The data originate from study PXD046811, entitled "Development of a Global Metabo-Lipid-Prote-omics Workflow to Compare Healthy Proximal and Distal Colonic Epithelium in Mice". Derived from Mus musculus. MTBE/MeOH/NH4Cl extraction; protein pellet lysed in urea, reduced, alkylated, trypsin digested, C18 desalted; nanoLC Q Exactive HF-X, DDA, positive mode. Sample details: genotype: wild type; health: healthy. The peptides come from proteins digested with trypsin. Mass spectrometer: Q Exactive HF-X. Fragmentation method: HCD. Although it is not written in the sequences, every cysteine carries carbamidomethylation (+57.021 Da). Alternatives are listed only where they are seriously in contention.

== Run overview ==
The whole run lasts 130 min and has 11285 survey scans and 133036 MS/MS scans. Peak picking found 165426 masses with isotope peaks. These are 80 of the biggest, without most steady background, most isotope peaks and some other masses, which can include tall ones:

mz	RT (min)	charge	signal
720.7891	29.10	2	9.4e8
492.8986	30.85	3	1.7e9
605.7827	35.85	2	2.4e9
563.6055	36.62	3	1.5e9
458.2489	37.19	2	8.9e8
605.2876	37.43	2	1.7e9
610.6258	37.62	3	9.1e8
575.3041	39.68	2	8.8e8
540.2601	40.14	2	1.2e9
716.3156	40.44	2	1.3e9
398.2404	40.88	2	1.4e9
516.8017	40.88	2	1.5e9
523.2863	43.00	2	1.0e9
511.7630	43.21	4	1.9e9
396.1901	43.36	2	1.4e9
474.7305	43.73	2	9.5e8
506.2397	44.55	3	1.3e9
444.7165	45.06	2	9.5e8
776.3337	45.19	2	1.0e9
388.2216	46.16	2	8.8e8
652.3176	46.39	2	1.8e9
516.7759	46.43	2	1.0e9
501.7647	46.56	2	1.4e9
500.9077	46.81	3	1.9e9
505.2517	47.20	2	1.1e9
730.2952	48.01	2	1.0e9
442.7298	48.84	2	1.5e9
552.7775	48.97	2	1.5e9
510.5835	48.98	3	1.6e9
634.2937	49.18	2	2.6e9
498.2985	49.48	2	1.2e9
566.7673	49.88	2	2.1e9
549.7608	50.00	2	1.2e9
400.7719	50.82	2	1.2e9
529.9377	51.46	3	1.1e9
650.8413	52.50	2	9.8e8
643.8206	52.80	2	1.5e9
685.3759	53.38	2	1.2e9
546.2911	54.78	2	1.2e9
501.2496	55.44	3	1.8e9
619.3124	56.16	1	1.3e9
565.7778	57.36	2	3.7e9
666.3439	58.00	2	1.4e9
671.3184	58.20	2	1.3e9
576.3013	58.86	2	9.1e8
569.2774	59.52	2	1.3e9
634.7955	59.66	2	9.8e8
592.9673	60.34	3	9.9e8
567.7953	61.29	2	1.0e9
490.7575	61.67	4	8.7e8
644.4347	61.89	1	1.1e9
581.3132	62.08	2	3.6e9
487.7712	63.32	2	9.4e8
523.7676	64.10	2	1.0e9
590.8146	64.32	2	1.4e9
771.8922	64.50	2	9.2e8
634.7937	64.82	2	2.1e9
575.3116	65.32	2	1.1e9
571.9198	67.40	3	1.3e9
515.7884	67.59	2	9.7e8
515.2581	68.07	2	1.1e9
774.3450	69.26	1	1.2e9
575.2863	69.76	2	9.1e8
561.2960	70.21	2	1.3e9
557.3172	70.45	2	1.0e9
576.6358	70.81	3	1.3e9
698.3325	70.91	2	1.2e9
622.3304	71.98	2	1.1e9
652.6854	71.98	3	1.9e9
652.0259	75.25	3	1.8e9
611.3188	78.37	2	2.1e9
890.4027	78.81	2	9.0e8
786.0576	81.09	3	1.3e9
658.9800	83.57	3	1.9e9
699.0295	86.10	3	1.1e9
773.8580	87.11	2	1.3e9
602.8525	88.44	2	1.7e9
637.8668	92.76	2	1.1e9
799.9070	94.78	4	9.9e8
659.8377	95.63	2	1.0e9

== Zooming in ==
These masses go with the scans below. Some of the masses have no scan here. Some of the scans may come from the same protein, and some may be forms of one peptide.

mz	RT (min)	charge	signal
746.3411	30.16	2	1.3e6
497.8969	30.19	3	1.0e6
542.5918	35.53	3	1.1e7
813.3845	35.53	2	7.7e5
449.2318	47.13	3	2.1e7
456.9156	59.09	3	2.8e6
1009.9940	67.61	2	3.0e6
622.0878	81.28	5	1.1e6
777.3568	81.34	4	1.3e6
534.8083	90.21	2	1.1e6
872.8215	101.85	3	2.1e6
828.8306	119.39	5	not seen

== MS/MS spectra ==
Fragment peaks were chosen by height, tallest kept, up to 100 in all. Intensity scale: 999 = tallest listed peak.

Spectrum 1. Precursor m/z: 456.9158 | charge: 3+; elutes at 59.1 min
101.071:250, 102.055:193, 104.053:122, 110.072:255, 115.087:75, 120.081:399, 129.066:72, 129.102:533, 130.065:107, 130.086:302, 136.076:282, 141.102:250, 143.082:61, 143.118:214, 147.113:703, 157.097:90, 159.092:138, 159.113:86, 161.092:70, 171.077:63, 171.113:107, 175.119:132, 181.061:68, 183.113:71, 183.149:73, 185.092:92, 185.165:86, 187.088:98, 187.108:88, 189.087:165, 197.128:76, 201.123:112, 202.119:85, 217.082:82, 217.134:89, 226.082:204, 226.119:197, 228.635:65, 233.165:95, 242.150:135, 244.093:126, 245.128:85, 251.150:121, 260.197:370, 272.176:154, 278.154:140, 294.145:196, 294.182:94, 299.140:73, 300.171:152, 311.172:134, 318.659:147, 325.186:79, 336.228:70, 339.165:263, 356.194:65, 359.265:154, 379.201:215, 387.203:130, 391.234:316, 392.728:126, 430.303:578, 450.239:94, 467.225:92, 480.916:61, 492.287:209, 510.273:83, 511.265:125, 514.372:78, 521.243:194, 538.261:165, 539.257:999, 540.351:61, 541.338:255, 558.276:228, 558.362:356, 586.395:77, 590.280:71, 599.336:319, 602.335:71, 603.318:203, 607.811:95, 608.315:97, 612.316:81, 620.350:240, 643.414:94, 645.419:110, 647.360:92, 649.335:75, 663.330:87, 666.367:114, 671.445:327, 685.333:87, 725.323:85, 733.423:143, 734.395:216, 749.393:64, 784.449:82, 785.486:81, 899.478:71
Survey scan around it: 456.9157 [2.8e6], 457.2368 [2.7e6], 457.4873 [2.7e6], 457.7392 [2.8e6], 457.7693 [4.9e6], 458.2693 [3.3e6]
Rank 1: IHSSGGPLQITMK
P(correct): 99%
Fragment matches:
147.11: y1
278.15: y2
379.20: y3
492.29: y4
620.35: y5
733.42: y6
251.15: b2
539.26: b6
318.66: b7^2
749.39: b8
129.10: y1-H2O
130.09: y1-NH3
602.34: y5-H2O
603.32: y5-NH3
521.24: b6-H2O
511.27: a6
325.19: internal-GGPL
101.07: imm Q
104.05: imm M
110.07: imm H
Likely also present: LWSPQVSEDGKAHPFK/4 at m/z 457.24, with y2 294.18, b2 300.17, b3 387.20, y3 391.23, b5 612.32, y7 784.45, y8 899.48

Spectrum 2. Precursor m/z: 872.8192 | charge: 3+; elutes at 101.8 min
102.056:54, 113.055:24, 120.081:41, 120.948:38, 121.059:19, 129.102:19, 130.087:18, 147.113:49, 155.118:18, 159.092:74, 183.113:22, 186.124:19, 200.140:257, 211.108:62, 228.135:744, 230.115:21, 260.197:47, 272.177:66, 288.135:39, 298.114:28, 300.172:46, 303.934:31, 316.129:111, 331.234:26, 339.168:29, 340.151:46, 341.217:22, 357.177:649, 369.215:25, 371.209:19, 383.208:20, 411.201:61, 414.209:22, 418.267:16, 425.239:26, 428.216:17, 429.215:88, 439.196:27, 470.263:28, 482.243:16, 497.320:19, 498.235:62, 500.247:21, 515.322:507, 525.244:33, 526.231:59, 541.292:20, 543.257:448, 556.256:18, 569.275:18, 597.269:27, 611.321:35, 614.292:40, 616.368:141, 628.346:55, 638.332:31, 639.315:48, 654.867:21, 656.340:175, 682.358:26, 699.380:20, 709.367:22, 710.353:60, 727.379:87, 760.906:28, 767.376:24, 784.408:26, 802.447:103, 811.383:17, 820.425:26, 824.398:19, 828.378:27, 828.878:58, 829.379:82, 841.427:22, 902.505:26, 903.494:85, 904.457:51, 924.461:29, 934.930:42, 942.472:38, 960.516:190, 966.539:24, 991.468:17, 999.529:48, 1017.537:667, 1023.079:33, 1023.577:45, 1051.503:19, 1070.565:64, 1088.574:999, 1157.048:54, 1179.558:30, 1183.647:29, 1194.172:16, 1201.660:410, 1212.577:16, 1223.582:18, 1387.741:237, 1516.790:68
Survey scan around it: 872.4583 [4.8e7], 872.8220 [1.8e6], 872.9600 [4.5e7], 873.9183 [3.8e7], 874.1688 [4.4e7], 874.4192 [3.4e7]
Rank 1: TQTQILQGLIPDTRYEVTVVSVR
P(correct): 90%
Fragment matches:
654.87: y11^2
760.91: y13^2
902.51: y16^2
966.54: y17^2
1023.08: y18^2
1194.17: y21^2
230.12: b2
1070.57: b19-NH3^2
102.06: imm E
1023.58: y18^2+i
Likely also present: NLEWIAGGTWTPSALK/2 at m/z 872.46, with y1 147.11, b2 228.14, y2 260.20, y3 331.23, b3 357.18, y4 418.27, y5 515.32, b4 543.26, y6 616.37, b5 656.34, b6 727.38, b7 784.41, y7 802.45, b8 841.43, y8 903.49, b9 942.47, y9 960.52, y10 1017.54, y11 1088.57, y12 1201.66, y13 1387.74, y14 1516.79

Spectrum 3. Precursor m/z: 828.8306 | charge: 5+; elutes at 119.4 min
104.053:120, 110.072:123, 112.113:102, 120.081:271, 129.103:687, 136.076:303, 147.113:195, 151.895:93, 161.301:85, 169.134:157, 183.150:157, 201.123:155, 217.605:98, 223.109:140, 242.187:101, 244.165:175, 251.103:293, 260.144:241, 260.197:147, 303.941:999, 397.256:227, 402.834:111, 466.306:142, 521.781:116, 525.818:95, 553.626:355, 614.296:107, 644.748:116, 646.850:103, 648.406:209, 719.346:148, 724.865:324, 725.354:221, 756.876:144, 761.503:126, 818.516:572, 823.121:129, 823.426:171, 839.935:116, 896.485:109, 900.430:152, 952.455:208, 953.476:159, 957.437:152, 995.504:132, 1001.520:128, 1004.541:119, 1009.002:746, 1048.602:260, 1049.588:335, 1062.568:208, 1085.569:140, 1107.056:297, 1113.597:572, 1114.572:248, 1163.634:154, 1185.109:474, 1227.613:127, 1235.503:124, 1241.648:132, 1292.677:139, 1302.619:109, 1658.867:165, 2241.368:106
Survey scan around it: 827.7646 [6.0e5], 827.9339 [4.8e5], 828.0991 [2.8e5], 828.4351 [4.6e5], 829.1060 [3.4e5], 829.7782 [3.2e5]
Rank 1: AFITHGGTN[+0.9840]GIYEAIYHGIPVVGIPLFGDQYDNIVHLK
P(correct): 80%
Fragment matches:
147.11: y1
260.20: y2
397.26: y3
724.87: y12^2
1658.87: y14
553.63: y14^3
1062.57: y19^2
900.43: b9
957.44: b10
952.46: b18^2
1009.00: b19^2
1107.06: b21^2
1185.11: b23^2
1241.65: b24^2
129.10: y1-H2O
242.19: y2-H2O
1227.61: y10-NH3
614.30: y10-NH3^2
466.31: internal-PVVGI
110.07: imm H
120.08: imm F
136.08: imm Y

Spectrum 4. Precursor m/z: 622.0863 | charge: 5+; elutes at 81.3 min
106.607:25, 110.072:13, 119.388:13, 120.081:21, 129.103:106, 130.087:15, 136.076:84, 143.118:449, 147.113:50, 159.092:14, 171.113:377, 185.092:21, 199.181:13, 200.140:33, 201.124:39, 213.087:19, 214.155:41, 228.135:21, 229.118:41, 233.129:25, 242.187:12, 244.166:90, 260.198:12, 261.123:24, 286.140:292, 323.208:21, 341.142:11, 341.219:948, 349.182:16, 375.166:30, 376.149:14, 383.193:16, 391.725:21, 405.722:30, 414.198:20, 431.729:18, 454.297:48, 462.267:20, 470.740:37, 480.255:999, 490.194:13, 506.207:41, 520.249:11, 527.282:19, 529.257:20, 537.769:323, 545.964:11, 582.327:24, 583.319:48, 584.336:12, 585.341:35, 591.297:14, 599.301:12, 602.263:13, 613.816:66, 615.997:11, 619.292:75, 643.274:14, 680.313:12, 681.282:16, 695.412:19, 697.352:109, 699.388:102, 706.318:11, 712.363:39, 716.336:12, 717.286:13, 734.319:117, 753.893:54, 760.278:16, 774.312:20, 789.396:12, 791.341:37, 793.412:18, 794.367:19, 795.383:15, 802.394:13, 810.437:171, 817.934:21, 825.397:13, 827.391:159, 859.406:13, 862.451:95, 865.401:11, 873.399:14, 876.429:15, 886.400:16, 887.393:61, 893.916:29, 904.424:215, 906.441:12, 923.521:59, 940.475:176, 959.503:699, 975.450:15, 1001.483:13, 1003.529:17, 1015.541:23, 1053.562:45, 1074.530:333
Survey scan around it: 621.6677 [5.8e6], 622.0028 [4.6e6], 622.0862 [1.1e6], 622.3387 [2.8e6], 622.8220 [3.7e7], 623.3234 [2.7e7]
Rank 1: NCHYANLNGLYGSTVDHQGVSWYHWK
P(correct): 60%
Fragment matches:
147.11: y1
906.44: y6
865.40: y14^2
893.92: y15^2
975.45: y16^2
760.28: b6
734.32: b20^3
129.10: y1-H2O
130.09: y1-NH3
110.07: imm H
136.08: imm Y
159.09: imm W
Likely also present: GLDPYNMLPPK/2 at m/z 622.82, with b2 171.11, y2 244.17, b3 286.14, y3 341.22, b4 383.19, y4 454.30, y5 585.34, y6 699.39, b7 791.34, y7 862.45, b8 904.42, y8 959.50, y9 1074.53

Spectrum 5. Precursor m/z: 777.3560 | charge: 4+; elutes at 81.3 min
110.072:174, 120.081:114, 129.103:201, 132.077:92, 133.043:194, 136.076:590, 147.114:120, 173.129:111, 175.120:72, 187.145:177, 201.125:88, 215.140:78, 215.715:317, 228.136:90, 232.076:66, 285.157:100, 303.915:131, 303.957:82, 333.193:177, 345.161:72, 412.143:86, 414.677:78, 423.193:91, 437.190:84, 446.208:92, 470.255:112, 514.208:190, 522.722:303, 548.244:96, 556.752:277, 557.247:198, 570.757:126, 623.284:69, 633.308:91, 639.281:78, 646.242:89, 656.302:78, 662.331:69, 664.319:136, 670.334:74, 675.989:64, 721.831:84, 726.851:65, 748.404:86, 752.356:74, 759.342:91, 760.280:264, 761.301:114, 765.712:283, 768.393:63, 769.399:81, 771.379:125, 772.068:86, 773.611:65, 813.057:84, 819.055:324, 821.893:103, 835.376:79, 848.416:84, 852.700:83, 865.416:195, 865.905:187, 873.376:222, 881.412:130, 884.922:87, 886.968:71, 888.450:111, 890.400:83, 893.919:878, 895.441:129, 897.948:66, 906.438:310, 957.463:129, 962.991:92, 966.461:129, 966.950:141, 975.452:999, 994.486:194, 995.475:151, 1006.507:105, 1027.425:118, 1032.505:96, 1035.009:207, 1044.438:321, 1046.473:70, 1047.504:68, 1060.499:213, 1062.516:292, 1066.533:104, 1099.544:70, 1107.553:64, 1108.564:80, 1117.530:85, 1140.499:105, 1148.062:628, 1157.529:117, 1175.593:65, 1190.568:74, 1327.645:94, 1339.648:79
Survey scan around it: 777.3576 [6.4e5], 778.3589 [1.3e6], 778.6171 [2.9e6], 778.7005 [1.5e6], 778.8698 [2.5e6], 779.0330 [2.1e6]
Rank 1: NCHYANLNGLYGSTVDHQGVSWYHWK
P(correct): 99%
Fragment matches:
147.11: y1
333.19: y2
470.26: y3
633.31: y4
906.44: y6
1062.52: y8
1190.57: y9
1327.65: y10
664.32: y10^2
721.83: y11^2
771.38: y12^2
821.89: y13^2
865.42: y14^2
893.92: y15^2
975.45: y16^2
1060.50: y18^2
1117.53: y19^2
412.14: b3
646.24: b5
760.28: b6
873.38: b7
437.19: b7^2
1044.44: b9
522.72: b9^2
1157.53: b10
890.40: b16^2
129.10: y1-H2O
884.92: y15-H2O^2
966.46: y16-H2O^2
966.95: y16-NH3^2
1339.65: y23-NH3^2
1027.43: b9-NH3
514.21: b9-NH3^2
1140.50: b10-NH3
570.76: b10-NH3^2
173.13: internal-TV-CO
201.13: internal-TV
228.14: internal-NL
285.16: internal-LNG
110.07: imm H
133.04: imm C(cam)
136.08: imm Y

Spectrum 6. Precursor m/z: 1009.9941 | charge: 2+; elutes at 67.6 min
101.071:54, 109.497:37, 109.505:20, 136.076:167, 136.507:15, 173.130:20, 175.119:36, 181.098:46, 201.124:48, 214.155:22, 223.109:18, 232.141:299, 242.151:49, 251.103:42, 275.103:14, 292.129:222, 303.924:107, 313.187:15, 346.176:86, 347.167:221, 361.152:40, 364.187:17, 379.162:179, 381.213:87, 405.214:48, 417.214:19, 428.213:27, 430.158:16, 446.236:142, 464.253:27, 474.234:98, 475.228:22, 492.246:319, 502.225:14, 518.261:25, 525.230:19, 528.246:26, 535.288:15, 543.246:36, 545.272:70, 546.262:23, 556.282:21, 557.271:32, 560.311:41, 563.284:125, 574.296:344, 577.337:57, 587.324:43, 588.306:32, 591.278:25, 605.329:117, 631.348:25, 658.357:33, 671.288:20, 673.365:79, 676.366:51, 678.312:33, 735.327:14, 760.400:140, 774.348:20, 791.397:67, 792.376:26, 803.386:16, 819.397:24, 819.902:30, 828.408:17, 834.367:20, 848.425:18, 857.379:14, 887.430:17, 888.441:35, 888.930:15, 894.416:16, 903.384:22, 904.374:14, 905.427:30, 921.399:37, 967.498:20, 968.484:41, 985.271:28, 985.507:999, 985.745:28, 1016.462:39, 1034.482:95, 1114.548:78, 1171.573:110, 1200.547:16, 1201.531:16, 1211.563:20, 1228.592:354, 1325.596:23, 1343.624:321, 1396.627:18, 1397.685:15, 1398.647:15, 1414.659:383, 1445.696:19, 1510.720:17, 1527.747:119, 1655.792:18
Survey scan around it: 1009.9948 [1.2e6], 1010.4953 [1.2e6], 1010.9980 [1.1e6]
Rank 1: ISYQLADGGEPQSVQVDGR
P(correct): 99%
Fragment matches:
175.12: y1
232.14: y2
347.17: y3
446.24: y4
574.30: y5
673.37: y6
760.40: y7
985.51: y9
1114.55: y10
1171.57: y11
1228.59: y12
1343.62: y13
1414.66: y14
1527.75: y15
1655.79: y16
828.41: y16^2
201.12: b2
364.19: b3
492.25: b4
605.33: b5
676.37: b6
791.40: b7
848.43: b8
905.43: b9
1034.48: b10
1445.70: b14
556.28: y5-H2O
557.27: y5-NH3
967.50: y9-H2O
968.48: y9-NH3
1211.56: y12-NH3
1325.60: y13-H2O
1510.72: y15-NH3
819.40: y16-H2O^2
346.18: b3-H2O
474.23: b4-H2O
587.32: b5-H2O
588.31: b5-NH3
658.36: b6-H2O
887.43: b9-H2O
1016.46: b10-H2O
173.13: a2
464.25: a4
577.34: a5
214.16: internal-QL-CO
223.11: internal-SY-CO
242.15: internal-QL
251.10: internal-SY
292.13: internal-YQ
313.19: internal-QLA
361.15: internal-SYQ-H2O
379.16: internal-SYQ
405.21: internal-YQL
428.21: internal-QLAD
101.07: imm Q
136.08: imm Y
819.90: y16-H2O^2+i

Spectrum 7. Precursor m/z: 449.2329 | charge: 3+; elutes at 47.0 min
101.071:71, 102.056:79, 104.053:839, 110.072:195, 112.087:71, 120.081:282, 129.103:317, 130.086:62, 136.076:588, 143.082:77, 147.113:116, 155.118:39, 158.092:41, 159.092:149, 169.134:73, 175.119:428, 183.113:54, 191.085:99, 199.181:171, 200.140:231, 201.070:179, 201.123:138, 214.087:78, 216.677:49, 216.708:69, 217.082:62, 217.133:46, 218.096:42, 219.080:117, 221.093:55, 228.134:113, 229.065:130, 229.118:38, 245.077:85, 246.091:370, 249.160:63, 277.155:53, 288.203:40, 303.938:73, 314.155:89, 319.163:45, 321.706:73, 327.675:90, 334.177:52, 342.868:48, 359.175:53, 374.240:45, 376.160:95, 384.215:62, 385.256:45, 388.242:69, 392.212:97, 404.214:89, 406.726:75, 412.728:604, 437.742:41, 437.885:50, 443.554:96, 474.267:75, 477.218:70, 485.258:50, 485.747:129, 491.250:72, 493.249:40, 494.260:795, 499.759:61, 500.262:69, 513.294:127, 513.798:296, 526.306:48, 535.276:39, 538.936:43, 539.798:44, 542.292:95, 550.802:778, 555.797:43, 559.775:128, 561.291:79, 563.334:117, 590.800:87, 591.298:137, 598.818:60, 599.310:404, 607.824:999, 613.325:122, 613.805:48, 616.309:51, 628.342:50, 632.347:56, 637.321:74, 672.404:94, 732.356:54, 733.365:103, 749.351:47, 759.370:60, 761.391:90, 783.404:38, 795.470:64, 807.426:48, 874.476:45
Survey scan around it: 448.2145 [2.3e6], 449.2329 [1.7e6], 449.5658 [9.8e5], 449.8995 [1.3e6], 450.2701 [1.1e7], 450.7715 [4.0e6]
Rank 1: MNLYGLHEGRR
P(correct): 99%
Fragment matches:
175.12: y1
388.24: y3
327.68: y5^2
384.22: y6^2
412.73: y7^2
494.26: y8^2
550.80: y9^2
607.82: y10^2
246.09: b2
359.18: b3
158.09: y1-NH3
500.26: y4-NH3
637.32: y5-NH3
319.16: y5-NH3^2
807.43: y7-NH3
404.21: y7-NH3^2
485.26: y8-H2O^2
485.75: y8-NH3^2
542.29: y9-NH3^2
598.82: y10-H2O^2
599.31: y10-NH3^2
229.07: b2-NH3
218.10: a2
443.55: p-NH3^3
200.14: internal-NL-CO
221.09: internal-YG
228.13: internal-NL
249.16: internal-LY-CO
277.16: internal-LY
334.18: internal-LYG
102.06: imm E
104.05: imm M
110.07: imm H
112.09: imm R-NH3
136.08: imm Y

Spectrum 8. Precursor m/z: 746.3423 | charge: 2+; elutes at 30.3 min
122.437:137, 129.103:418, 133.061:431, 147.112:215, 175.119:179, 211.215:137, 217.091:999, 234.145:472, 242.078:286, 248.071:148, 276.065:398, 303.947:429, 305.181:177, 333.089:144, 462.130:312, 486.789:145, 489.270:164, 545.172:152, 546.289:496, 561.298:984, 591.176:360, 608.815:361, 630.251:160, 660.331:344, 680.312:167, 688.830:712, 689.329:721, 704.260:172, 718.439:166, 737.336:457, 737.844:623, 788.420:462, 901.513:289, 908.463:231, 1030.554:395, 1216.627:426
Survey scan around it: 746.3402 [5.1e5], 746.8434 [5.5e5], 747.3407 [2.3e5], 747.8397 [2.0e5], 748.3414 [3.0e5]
Rank 1: DCGEELKNGPSASK
P(correct): 99%
Fragment matches:
147.11: y1
234.15: y2
305.18: y3
489.27: y5
546.29: y6
660.33: y7
788.42: y8
901.51: y9
1030.55: y10
1216.63: y12
608.82: y12^2
688.83: y13^2
276.07: b2
333.09: b3
462.13: b4
591.18: b5
704.26: b6
129.10: y1-H2O
680.31: y13-NH3^2
248.07: a2
737.34: p-H2O^2
689.33: y13^2+i

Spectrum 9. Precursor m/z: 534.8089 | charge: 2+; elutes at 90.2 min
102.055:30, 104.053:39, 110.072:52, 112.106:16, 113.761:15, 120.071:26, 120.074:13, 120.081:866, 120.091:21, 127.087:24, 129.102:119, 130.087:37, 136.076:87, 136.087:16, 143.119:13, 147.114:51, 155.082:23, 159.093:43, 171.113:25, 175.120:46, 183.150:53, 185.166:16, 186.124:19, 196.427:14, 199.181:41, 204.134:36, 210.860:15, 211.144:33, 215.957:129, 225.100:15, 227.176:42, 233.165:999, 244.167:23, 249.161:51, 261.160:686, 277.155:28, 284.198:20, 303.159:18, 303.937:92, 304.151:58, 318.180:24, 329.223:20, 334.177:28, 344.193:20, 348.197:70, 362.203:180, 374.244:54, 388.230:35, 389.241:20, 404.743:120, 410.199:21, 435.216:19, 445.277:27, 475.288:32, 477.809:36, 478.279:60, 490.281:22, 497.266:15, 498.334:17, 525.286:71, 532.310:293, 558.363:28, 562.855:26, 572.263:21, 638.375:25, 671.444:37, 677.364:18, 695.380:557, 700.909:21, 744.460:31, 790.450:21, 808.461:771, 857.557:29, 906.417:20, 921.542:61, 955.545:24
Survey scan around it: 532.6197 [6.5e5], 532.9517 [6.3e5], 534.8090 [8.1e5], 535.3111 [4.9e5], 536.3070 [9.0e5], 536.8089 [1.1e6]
Rank 1: FLLYGLTGGK
P(correct): 99%
Fragment matches:
147.11: y1
204.13: y2
362.20: y4
475.29: y5
532.31: y6
921.54: y9
261.16: b2
374.24: b3
808.46: b7
129.10: y1-H2O
130.09: y1-NH3
186.12: y2-H2O
344.19: y4-H2O
677.36: y7-H2O
790.45: b7-H2O
233.17: a2
143.12: internal-GL-CO
171.11: internal-GL
199.18: internal-LL-CO
227.18: internal-LL
249.16: internal-LY-CO
277.16: internal-LY
334.18: internal-LYG
120.08: imm F
136.08: imm Y

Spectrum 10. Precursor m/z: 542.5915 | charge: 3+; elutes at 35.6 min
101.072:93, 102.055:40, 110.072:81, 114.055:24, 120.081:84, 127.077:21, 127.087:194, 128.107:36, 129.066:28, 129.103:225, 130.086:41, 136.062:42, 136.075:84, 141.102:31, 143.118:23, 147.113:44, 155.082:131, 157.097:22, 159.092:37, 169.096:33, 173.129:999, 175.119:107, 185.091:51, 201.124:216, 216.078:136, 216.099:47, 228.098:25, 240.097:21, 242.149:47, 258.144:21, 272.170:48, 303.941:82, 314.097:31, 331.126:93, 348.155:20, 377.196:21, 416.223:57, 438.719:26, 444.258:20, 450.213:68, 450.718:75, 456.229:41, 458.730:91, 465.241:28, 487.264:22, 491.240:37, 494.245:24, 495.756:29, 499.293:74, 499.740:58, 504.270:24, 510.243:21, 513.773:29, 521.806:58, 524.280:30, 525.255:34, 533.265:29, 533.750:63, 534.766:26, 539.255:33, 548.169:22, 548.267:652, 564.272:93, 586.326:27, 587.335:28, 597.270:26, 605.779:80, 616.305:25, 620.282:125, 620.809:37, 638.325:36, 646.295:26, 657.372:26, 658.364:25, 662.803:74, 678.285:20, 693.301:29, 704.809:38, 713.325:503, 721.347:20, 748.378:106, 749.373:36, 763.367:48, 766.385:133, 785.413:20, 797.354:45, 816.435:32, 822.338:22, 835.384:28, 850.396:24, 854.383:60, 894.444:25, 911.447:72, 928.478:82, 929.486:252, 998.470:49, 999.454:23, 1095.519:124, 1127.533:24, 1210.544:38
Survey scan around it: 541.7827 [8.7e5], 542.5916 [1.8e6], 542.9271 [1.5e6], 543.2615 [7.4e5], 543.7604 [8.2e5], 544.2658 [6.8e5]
Rank 1: TVTNDPSYKENAMR
P(correct): 99%
Fragment matches:
175.12: y1
377.20: y3
491.24: y4
620.28: y5
748.38: y6
911.45: y7
456.23: y7^2
998.47: y8
499.74: y8^2
1095.52: y9
548.27: y9^2
1210.54: y10
605.78: y10^2
662.80: y11^2
713.33: y12^2
201.12: b2
539.26: y9-H2O^2
597.27: y10-NH3^2
704.81: y12-NH3^2
173.13: a2
157.10: internal-PS-CO
185.09: internal-PS
216.10: internal-TN
258.14: internal-KE
331.13: internal-TND
348.16: internal-PSY
102.06: imm E
136.08: imm Y

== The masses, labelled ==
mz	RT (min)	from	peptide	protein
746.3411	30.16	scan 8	DCGEELKNGPSASK	Tnxb
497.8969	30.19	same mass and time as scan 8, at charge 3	DCGEELKNGPSASK	Tnxb
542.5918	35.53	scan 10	TVTNDPSYKENAMR	Ugt2b34
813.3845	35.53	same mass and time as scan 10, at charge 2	TVTNDPSYKENAMR	Ugt2b34
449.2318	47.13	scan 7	MNLYGLHEGRR	Tnxb
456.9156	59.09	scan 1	IHSSGGPLQITMK	Ppcs
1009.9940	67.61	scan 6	ISYQLADGGEPQSVQVDGR	Tnxb
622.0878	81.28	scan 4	NCHYANLNGLYGSTVDHQGVSWYHWK (uncertain)	Tnxb, if the peptide is right
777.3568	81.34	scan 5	NCHYANLNGLYGSTVDHQGVSWYHWK	Tnxb
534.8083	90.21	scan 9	FLLYGLTGGK	Tnxb
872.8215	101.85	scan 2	TQTQILQGLIPDTRYEVTVVSVR	Tnxb
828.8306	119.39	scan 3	AFITHGGTN[+0.9840]GIYEAIYHGIPVVGIPLFGDQYDNIVHLK (uncertain)	Ugt2b34, if the peptide is right

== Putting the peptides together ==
- Scans 2, 5, 6, 7, 8 and 9: 6 peptides of Tenascin XB (Tnxb, A0A5F8MPH8). These scans cover residues 2483-2493, 3631-3640, 3900-3941, 4141-4154 and 4306-4331 of its 4356 residues. Scan 4 may belong here too.